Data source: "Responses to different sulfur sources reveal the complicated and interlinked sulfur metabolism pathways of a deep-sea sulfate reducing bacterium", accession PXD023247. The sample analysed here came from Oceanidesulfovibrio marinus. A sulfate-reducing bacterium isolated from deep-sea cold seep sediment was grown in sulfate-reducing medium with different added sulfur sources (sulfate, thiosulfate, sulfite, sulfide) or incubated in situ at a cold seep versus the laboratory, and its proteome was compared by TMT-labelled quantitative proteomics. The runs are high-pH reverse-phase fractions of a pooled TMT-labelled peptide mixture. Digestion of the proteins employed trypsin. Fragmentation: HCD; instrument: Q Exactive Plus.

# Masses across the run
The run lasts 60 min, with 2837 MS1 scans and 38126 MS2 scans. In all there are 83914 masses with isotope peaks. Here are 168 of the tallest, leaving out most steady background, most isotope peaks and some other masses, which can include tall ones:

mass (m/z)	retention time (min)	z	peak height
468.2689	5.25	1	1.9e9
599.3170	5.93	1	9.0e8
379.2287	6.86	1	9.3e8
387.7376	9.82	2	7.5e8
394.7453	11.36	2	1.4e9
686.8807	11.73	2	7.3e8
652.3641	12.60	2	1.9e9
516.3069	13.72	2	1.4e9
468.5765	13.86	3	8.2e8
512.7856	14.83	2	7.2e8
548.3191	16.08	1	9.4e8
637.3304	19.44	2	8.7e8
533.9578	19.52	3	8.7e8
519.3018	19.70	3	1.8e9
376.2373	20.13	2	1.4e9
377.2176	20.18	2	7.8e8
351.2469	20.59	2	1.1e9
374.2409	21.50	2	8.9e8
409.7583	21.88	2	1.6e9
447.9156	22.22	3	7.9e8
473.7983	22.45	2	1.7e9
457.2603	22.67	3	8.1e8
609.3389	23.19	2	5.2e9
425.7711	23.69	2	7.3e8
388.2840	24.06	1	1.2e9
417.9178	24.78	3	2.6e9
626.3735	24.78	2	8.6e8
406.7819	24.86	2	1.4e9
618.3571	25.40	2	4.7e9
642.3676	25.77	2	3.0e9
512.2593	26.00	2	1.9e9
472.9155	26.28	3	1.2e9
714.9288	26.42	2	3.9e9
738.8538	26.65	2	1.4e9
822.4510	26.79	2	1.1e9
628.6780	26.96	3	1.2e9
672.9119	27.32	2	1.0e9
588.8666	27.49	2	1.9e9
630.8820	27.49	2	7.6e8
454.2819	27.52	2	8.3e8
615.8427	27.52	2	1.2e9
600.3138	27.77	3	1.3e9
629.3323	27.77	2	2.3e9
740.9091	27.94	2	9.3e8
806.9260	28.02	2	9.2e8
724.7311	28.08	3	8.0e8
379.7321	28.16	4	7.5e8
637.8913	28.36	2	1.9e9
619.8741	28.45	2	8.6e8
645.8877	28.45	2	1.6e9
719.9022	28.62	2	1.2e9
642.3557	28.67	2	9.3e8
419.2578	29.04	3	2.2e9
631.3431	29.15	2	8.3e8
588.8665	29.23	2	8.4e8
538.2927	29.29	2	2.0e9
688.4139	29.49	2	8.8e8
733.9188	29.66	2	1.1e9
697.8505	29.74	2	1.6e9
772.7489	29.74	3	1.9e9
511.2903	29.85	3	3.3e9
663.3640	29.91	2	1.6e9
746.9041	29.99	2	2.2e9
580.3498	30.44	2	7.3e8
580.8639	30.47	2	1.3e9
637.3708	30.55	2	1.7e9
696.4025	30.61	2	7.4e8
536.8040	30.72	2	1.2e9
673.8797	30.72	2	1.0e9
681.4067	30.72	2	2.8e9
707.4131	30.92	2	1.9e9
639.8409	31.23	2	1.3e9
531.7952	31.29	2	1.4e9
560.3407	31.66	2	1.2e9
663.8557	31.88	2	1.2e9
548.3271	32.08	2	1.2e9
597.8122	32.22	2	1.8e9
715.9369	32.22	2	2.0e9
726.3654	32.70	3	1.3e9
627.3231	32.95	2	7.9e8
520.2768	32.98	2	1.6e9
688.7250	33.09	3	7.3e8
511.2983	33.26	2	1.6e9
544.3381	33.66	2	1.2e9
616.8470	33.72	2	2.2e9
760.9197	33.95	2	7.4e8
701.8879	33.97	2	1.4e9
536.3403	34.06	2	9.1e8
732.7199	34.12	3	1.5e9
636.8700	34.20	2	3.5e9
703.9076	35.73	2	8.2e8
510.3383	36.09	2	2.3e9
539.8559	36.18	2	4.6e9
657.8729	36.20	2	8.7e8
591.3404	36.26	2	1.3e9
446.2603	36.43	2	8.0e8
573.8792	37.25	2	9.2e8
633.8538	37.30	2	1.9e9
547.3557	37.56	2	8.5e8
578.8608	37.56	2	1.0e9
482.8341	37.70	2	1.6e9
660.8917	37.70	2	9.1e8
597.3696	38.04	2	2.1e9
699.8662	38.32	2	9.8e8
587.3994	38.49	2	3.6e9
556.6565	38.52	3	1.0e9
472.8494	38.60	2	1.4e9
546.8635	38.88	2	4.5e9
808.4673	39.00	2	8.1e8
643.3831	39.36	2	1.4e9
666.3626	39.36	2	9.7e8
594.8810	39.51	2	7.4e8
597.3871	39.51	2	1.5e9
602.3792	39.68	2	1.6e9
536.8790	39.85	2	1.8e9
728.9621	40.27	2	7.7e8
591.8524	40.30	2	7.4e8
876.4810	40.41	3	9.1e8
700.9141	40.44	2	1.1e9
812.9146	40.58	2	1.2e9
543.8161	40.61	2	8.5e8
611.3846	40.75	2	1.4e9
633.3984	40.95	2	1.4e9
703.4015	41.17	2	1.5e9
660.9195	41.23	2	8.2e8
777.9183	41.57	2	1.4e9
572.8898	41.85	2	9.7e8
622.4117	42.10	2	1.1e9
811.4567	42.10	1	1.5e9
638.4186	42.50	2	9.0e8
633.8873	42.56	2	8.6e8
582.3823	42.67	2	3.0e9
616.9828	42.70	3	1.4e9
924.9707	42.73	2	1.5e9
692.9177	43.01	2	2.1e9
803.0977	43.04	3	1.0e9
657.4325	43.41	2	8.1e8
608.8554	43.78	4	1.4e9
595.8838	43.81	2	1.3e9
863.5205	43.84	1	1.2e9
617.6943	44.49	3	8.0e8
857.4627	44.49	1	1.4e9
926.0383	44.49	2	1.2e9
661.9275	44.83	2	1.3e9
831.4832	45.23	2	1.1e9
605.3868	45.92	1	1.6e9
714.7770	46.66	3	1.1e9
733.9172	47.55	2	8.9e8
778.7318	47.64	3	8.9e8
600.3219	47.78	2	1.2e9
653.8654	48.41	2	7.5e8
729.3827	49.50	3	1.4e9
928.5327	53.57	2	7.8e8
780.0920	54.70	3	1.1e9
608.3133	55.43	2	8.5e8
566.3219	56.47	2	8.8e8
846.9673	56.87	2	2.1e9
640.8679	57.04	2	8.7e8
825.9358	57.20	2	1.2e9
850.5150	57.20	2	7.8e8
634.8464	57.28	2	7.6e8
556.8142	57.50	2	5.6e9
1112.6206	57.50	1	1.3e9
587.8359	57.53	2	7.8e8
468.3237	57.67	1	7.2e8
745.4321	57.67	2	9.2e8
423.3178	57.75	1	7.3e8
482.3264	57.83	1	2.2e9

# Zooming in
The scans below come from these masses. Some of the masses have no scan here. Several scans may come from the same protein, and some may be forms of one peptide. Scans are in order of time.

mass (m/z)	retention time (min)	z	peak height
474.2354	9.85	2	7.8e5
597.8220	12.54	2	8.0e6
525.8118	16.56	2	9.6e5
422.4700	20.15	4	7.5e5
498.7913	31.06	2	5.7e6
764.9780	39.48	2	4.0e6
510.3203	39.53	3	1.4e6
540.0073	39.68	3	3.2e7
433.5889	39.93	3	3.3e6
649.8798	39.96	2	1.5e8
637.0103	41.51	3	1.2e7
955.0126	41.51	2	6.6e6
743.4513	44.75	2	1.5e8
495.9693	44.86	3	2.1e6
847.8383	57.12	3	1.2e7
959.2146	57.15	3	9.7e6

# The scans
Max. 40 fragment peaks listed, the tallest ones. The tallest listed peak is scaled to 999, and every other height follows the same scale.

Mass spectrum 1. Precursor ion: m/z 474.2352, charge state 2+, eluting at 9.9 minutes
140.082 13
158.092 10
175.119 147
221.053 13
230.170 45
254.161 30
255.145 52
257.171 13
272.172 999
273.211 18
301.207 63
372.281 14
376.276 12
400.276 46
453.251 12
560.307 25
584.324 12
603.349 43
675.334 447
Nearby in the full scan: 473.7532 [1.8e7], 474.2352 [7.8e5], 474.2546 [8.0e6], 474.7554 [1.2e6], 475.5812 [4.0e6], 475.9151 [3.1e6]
Leading candidate: unknown

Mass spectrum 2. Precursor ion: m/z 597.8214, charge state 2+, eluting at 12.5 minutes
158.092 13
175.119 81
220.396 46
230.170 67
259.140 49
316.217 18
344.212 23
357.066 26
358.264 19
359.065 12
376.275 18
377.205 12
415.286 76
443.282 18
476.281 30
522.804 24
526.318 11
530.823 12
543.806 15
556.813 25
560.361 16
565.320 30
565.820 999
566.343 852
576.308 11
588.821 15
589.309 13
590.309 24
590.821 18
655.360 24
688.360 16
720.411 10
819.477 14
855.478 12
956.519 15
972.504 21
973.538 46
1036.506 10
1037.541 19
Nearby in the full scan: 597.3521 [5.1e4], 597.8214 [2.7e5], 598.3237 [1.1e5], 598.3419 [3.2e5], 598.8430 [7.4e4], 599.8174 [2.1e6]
Leading candidate: [+229.1629]-NVM[+15.9949]ETVTR
Reliability: 0.90
Could also be: nothing close
From: Helix-turn-helix transcriptional regulator (E8L03_05965, A0ABX6NEA5)
Ion assignments:
* 158.092 = y1-NH3
* 175.119 = y1
* 230.170 = tag ion
* 259.140 = y2-NH3
* 316.217 = a1
* 344.212 = b1
* 415.286 = a2
* 443.282 = b2
* 476.281 = y4
* 526.318 = b3-CH4SO
* 565.820 = parent-CH4SO++
* 588.821 = parent-H2O++
* 589.309 = parent-NH3++
* 590.309 = b3
* 655.360 = b4-CH4SO
* 688.360 = y6-CH4SO
* 855.478 = b6-CH4SO
* 956.519 = b7-CH4SO

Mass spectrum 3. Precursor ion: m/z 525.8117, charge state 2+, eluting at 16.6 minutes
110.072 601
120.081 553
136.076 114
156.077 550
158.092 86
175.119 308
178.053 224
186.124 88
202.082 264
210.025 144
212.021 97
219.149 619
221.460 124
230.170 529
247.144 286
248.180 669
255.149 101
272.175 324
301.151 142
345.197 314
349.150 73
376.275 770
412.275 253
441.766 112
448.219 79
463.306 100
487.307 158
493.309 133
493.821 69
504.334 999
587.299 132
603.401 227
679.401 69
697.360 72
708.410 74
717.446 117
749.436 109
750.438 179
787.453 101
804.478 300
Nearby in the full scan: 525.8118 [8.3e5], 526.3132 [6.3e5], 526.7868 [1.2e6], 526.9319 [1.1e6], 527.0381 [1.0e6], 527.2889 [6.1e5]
Leading candidate: VFSNVQK[+229.1629]
Reliability: 0.99
Could also be: nothing close
From: Beta-ketoacyl-[acyl-carrier-protein] synthase III (fabH, A0ABX6NDF6)
Ion assignments:
* 120.081 = imm. F
* 202.082 = int. SN
* 219.149 = a2
* 230.170 = tag ion
* 247.144 = b2
* 301.151 = int. SNV
* 349.150 = int. FSN
* 376.275 = y1
* 448.219 = b4
* 487.307 = y2-NH3
* 504.334 = y2
* 603.401 = y3
* 717.446 = y4
* 787.453 = y5-NH3
* 804.478 = y5

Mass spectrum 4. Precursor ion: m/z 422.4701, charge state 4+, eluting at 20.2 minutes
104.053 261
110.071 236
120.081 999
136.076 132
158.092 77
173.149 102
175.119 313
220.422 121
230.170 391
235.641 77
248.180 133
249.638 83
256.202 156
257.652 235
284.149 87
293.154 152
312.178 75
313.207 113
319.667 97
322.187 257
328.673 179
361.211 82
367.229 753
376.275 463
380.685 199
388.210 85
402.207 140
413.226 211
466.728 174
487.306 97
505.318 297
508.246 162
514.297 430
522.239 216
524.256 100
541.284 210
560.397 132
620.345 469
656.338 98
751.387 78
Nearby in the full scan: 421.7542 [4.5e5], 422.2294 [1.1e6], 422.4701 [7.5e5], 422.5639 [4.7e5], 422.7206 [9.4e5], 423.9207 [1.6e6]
Leading candidate: [+229.1629]-MHSAFETIQTHR
Reliability: 0.99
Could also be: nothing close
From: Helix-turn-helix transcriptional regulator (E8L03_05965, A0ABX6NEA5)
Ion assignments:
* 104.053 = imm. M
* 110.071 = imm. H
* 120.081 = imm. F
* 158.092 = y1-NH3
* 175.119 = y1
* 230.170 = tag ion
* 249.638 = b2++
* 284.149 = b3-H2O++
* 293.154 = b3++
* 312.178 = y2
* 319.667 = b4-H2O++
* 328.673 = b4++
* 361.211 = b1
* 402.207 = b5++
* 413.226 = y3
* 466.728 = b6++
* 508.246 = b7-H2O++
* 524.256 = y4-NH3
* 541.284 = y4
* 656.338 = b4

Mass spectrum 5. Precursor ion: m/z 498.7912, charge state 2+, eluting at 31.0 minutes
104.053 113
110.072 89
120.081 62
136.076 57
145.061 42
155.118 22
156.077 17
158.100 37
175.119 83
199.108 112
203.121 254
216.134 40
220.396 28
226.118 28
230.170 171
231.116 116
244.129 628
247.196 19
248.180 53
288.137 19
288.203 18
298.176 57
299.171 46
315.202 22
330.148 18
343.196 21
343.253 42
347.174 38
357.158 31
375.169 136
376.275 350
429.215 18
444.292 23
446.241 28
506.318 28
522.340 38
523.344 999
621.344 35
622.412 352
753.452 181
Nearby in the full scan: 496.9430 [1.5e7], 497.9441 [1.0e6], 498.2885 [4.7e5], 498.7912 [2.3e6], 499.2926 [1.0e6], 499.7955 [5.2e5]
Leading candidate: SGVMVFK[+229.1629]
Reliability: 0.98
Could also be: nothing close
From: Uncharacterized protein (DQK91_04170, A0A6P1ZJH5)
Ion assignments:
* 104.053 = imm. M
* 120.081 = imm. F
* 145.061 = b2
* 203.121 = int. VM-CO
* 216.134 = a3
* 226.118 = b3-H2O
* 230.170 = tag ion
* 231.116 = int. VM
* 244.129 = b3
* 288.137 = int. GVM
* 347.174 = a4
* 357.158 = b4-H2O
* 375.169 = b4
* 376.275 = y1
* 506.318 = y2-NH3
* 523.344 = y2
* 622.412 = y3
* 753.452 = y4

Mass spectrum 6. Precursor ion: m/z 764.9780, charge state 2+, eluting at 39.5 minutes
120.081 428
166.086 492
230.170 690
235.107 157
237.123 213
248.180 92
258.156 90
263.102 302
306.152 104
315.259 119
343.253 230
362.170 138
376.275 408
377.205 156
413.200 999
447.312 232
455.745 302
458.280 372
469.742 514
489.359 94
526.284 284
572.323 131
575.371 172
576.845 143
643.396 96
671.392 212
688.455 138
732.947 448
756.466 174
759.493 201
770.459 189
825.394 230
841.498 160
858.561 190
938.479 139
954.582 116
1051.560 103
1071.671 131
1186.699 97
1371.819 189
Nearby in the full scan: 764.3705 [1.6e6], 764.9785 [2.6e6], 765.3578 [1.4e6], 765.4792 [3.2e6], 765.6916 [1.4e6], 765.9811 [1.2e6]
Leading candidate: [+229.1629]-IDNVVALQAK[+229.1629]
Reliability: 0.99
Could also be: nothing close
From: AarF/ABC1/UbiB kinase family protein (DQK91_20570, A0A6P1ZCA6)
Ion assignments:
* 230.170 = tag ion
* 315.259 = a1
* 343.253 = b1
* 376.275 = y1
* 447.312 = y2
* 458.280 = b2
* 572.323 = b3
* 575.371 = y3
* 643.396 = a4
* 671.392 = b4
* 688.455 = y4
* 756.466 = parent-NH3++
* 759.493 = y5
* 770.459 = b5
* 841.498 = b6
* 858.561 = y6
* 954.582 = b7
* 1071.671 = y8
* 1186.699 = y9

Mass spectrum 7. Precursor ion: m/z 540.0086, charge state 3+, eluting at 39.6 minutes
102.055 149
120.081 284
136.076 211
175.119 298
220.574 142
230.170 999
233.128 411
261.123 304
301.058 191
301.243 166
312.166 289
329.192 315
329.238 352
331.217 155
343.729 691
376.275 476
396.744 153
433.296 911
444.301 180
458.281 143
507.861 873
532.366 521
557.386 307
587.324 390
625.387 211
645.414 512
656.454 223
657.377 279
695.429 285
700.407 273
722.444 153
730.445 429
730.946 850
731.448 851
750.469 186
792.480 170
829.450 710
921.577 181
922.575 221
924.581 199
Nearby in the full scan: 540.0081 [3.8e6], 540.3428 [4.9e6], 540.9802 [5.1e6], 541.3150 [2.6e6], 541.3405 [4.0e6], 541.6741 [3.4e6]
Leading candidate: [+229.1629]-TILVFEK[+229.1629]PGR
Reliability: 0.99
Could also be: nothing close
From: Uncharacterized protein (DQK91_04170, A0A6P1ZJH5)
Ion assignments:
* 102.055 = imm. E
* 120.081 = imm. F
* 175.119 = y1
* 230.170 = tag ion
* 312.166 = y3-NH3
* 329.192 = y3
* 331.217 = b1
* 343.729 = y4++
* 444.301 = b2
* 557.386 = b3
* 645.414 = b7++
* 656.454 = b4
* 722.444 = b9++
Another precursor seems to contribute: [+229.1629]-VEELEPYVGK[+229.1629]/3 at m/z 540.98, with y1 376.275, y2 433.296, b2 458.281, y3 532.366, b3 587.324, y4 695.429, b4 700.407, y5 792.480, b5 829.450

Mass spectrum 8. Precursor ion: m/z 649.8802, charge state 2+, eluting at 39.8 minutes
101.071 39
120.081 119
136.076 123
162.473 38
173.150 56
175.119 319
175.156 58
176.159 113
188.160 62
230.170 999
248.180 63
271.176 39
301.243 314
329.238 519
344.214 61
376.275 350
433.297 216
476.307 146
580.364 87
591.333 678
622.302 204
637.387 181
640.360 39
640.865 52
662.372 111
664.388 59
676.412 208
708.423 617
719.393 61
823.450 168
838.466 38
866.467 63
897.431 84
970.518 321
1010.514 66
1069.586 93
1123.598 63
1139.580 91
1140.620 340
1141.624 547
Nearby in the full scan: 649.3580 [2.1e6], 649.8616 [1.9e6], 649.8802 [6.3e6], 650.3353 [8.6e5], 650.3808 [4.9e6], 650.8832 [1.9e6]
Leading candidate: [+229.1629]-VFDAGFGK[+229.1629]
Reliability: 0.99
Could also be: nothing close
From: Helix-turn-helix transcriptional regulator (E8L03_05965, A0ABX6NEA5)
Ion assignments:
* 120.081 = imm. F
* 230.170 = tag ion
* 301.243 = a1
* 329.238 = b1
* 376.275 = y1
* 433.297 = y2
* 476.307 = b2
* 580.364 = y3
* 591.333 = b3
* 637.387 = y4
* 662.372 = b4
* 708.423 = y5
* 719.393 = b5
* 823.450 = y6
* 838.466 = a6
* 866.467 = b6
* 970.518 = y7
Another precursor seems to contribute: [+229.1629]-NYDFQLLR/2 at m/z 649.36, with y1 175.119, b3 622.302, y5 676.412, b5 897.431, b6 1010.514, b7 1123.598

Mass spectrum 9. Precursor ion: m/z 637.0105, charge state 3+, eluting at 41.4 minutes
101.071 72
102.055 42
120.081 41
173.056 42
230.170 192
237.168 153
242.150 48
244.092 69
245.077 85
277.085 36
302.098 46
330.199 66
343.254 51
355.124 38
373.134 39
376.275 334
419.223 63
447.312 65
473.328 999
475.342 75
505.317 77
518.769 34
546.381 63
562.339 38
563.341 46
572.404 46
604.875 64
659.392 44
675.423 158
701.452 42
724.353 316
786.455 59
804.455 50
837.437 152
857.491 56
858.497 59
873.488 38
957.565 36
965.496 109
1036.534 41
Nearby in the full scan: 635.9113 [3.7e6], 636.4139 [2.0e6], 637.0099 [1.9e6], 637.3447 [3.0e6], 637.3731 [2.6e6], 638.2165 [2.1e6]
Leading candidate: [+229.1629]-FMSEIQAGDEVPK[+229.1629]
Reliability: 0.99
Could also be: nothing close
From: Helix-turn-helix transcriptional regulator (E8L03_05965, A0ABX6NEA5)
Ion assignments:
* 101.071 = imm. Q
* 102.055 = imm. E
* 120.081 = imm. F
* 173.056 = int. GD
* 230.170 = tag ion
* 237.168 = y2++
* 242.150 = int. IQ
* 244.092 = int. AGD
* 245.077 = int. DE
* 302.098 = int. GDE
* 373.134 = int. AGDE
* 376.275 = y1
* 473.328 = y2
* 724.353 = b4
* 837.437 = b5
* 873.488 = y6
* 965.496 = b6
* 1036.534 = b7

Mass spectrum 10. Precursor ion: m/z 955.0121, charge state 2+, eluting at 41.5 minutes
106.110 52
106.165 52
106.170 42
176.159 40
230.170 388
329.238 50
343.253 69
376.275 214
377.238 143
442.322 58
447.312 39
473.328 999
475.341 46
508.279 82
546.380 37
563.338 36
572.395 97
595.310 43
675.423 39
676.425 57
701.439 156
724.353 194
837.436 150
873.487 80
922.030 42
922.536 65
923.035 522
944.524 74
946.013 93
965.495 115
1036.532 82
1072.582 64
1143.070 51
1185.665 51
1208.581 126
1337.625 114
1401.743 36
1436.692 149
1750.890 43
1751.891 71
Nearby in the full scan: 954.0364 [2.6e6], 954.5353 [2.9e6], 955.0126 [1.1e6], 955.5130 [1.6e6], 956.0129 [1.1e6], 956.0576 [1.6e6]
Same neutral mass as scan 9, in a different charge state and at about the same time. Shared peaks include scan 9's b4, b5, b6, b7, y1, y2 and y6.
Leading candidate: [+229.1629]-FMSEIQAGDEVPK[+229.1629]
Reliability: 0.99
Could also be: nothing close
From: Helix-turn-helix transcriptional regulator (E8L03_05965, A0ABX6NEA5)
Ion assignments:
* 230.170 = tag ion
* 376.275 = y1
* 377.238 = b1
* 473.328 = y2
* 508.279 = b2
* 572.395 = y3
* 595.310 = b3
* 701.439 = y4
* 724.353 = b4
* 837.436 = b5
* 873.487 = y6
* 944.524 = y7
* 965.495 = b6
* 1036.532 = b7
* 1072.582 = y8
* 1185.665 = y9
* 1208.581 = b9
* 1337.625 = b10
* 1401.743 = y11
* 1436.692 = b11
Another precursor seems to contribute: [+229.1629]-VSFISGQSTVEAVK[+229.1629]/2 at m/z 955.55, with y2 475.341, y3 546.380, b3 563.338, y4 675.423, b4 676.425

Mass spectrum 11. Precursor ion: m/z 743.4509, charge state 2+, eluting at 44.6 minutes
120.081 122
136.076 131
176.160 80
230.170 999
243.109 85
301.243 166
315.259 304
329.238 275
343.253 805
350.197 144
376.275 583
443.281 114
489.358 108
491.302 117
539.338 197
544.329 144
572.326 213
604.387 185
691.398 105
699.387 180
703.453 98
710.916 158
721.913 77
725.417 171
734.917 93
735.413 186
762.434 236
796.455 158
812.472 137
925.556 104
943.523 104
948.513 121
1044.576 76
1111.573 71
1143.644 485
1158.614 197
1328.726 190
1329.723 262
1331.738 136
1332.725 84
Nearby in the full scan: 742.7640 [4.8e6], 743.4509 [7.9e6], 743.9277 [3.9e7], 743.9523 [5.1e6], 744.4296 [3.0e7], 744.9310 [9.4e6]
Leading candidate: [+229.1629]-LPGLEEELK[+229.1629]
Reliability: 0.90
Could also be: nothing close
From: Peptide chain release factor 1 (prfA, A0ABX6NIM8)
Ion assignments:
* 230.170 = tag ion
* 315.259 = a1
* 343.253 = b1
* 376.275 = y1
* 489.358 = y2
* 572.326 = y8++
* 1143.644 = y8
Another precursor seems to contribute: [+229.1629]-VNTFAWYK[+229.1629]/2 at m/z 743.93, with b2 443.281, y2 539.338, b3 544.329, b4 691.398, y3 725.417, b5 762.434, y4 796.455, y5 943.523, b6 948.513, y6 1044.576, b7 1111.573, y7 1158.614

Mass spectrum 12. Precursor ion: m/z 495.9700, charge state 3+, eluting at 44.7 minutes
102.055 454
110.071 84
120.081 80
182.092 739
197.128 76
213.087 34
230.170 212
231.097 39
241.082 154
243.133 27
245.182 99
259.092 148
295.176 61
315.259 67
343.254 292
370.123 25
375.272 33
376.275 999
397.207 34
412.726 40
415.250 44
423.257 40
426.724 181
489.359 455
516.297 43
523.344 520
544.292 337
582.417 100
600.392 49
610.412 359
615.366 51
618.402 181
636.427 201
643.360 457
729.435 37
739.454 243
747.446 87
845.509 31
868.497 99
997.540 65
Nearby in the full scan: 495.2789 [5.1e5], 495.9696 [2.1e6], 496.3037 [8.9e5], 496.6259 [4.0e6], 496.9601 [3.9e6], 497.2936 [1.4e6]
Same neutral mass as scan 11, at another charge and at about the same time. Recurring here: that scan's b1, y1 and y2.
Leading candidate: [+229.1629]-LPGLEEELK[+229.1629]
Reliability: 0.99
Could also be: nothing close
From: Peptide chain release factor 1 (prfA, A0ABX6NIM8)
Ion assignments:
* 102.055 = imm. E
* 230.170 = tag ion
* 231.097 = int. EE-CO
* 241.082 = int. EE-H2O
* 243.133 = int. LE
* 245.182 = y2++
* 259.092 = int. EE
* 315.259 = a1
* 343.254 = b1
* 376.275 = y1
* 397.207 = int. PGLE
* 489.359 = y2
* 582.417 = a4
* 600.392 = y3-H2O
* 610.412 = b4
* 618.402 = y3
* 729.435 = y4-H2O
* 739.454 = b5
* 747.446 = y4
* 868.497 = b6
* 997.540 = b7

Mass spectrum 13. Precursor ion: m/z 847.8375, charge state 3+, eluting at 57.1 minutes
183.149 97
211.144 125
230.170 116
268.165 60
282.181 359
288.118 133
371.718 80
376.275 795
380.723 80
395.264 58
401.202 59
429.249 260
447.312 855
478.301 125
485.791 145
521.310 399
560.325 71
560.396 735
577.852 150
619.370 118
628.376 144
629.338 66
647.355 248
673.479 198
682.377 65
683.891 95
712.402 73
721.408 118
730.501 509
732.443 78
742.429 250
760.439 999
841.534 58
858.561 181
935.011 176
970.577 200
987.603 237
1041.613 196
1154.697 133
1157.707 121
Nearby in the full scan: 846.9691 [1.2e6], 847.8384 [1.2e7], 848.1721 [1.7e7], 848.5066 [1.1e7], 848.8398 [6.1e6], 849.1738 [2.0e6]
Leading candidate: [+229.1629]-TSAASIPIALTEGIEQGILAK[+229.1629]
Reliability: 0.99
Could also be: nothing close
From: Beta-ketoacyl-[acyl-carrier-protein] synthase III (fabH, A0ABX6NDF6)
Ion assignments:
* 183.149 = int. IP-CO
* 211.144 = int. IP
* 230.170 = tag ion
* 282.181 = int. PIA
* 288.118 = int. TEG
* 376.275 = y1
* 395.264 = int. IPIA
* 401.202 = int. LTEG
* 447.312 = y2
* 485.791 = y7-NH3++
* 560.325 = b4
* 560.396 = y3
* 629.338 = b5-H2O
* 647.355 = b5
* 673.479 = y4
* 730.501 = y5
* 732.443 = a6
* 742.429 = b6-H2O
* 760.439 = b6
* 841.534 = y6-NH3
* 858.561 = y6
* 970.577 = b8
* 987.603 = y7
* 1041.613 = b9
* 1154.697 = b10
* 1157.707 = y9

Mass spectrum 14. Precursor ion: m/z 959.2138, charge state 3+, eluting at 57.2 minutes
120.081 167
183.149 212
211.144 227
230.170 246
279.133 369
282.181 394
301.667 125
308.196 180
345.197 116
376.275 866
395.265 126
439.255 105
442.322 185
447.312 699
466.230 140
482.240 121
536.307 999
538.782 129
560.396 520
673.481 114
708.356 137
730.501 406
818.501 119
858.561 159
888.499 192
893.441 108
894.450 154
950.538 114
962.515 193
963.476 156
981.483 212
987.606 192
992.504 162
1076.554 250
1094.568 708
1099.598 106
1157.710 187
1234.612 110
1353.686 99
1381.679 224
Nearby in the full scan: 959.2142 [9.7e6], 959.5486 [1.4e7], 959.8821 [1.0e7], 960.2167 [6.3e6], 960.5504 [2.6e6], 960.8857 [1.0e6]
Against scan 13, the neutral mass is about 334.13 Da heavier. The two peak together, so the shorter may have broken off the longer in the ion source. Shared peaks include scan 13's y1, y2, y3, y4, y5, y6, y7 and y9. Moved by the same mass: that scan's b4 to 894.450 (b7 here), b5 to 981.483 (b8 here), b6 to 1094.568 (b9 here).
Leading candidate: [+229.1629]-YGNTSAASIPIALTEGIEQGILAK[+229.1629]
Reliability: 0.90
Could also be: nothing close
From: Beta-ketoacyl-[acyl-carrier-protein] synthase III (fabH, A0ABX6NDF6)
Ion assignments:
* 183.149 = int. IP-CO
* 211.144 = int. IP
* 230.170 = tag ion
* 282.181 = int. PIA
* 376.275 = y1
* 395.265 = int. IPIA
* 447.312 = y2
* 536.307 = a3
* 560.396 = y3
* 673.481 = y4
* 730.501 = y5
* 858.561 = y6
* 894.450 = b7
* 963.476 = b8-H2O
* 981.483 = b8
* 987.606 = y7
* 1076.554 = b9-H2O
* 1094.568 = b9
* 1157.710 = y9

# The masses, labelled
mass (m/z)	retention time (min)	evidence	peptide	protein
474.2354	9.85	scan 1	not assigned	-
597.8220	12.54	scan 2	[+229.1629]-NVM[+15.9949]ETVTR	Helix-turn-helix transcriptional regulator (A0ABX6NEA5)
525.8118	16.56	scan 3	VFSNVQK[+229.1629]	fabH
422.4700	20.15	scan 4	[+229.1629]-MHSAFETIQTHR	Helix-turn-helix transcriptional regulator (A0ABX6NEA5)
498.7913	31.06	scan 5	SGVMVFK[+229.1629]	Uncharacterized protein (A0A6P1ZJH5)
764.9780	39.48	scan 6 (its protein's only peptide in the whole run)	[+229.1629]-IDNVVALQAK[+229.1629]	AarF/ABC1/UbiB kinase family protein (A0A6P1ZCA6) (rests on one peptide)
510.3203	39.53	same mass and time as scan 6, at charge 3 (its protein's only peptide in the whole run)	[+229.1629]-IDNVVALQAK[+229.1629]	AarF/ABC1/UbiB kinase family protein (A0A6P1ZCA6) (rests on one peptide)
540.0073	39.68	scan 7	[+229.1629]-TILVFEK[+229.1629]PGR	Uncharacterized protein (A0A6P1ZJH5)
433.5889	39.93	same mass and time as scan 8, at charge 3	[+229.1629]-VFDAGFGK[+229.1629]	Helix-turn-helix transcriptional regulator (A0ABX6NEA5)
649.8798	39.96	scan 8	[+229.1629]-VFDAGFGK[+229.1629]	Helix-turn-helix transcriptional regulator (A0ABX6NEA5)
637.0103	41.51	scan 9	[+229.1629]-FMSEIQAGDEVPK[+229.1629]	Helix-turn-helix transcriptional regulator (A0ABX6NEA5)
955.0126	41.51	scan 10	[+229.1629]-FMSEIQAGDEVPK[+229.1629]	Helix-turn-helix transcriptional regulator (A0ABX6NEA5)
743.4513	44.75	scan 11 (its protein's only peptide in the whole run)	[+229.1629]-LPGLEEELK[+229.1629]	prfA (rests on one peptide)
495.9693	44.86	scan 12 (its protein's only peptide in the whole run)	[+229.1629]-LPGLEEELK[+229.1629]	prfA (rests on one peptide)
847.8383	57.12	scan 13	[+229.1629]-TSAASIPIALTEGIEQGILAK[+229.1629]	fabH
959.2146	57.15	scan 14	[+229.1629]-YGNTSAASIPIALTEGIEQGILAK[+229.1629]	fabH

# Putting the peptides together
- Scans 2, 4, 8, 9 and 10: 4 peptides of Helix-turn-helix transcriptional regulator (E8L03_05965, A0ABX6NEA5). These scans cover residues 35-42, 114-126, 191-198 and 284-295 of its 338 residues.
- Scans 3, 13 and 14: 3 peptides of Beta-ketoacyl-[acyl-carrier-protein] synthase III (fabH, A0ABX6NDF6). These scans cover residues 280-310 of its 332 residues.
- Scans 5 and 7: 2 peptides of Uncharacterized protein (DQK91_04170, A0A6P1ZJH5). These scans cover residues 90-96 and 128-137 of its 182 residues.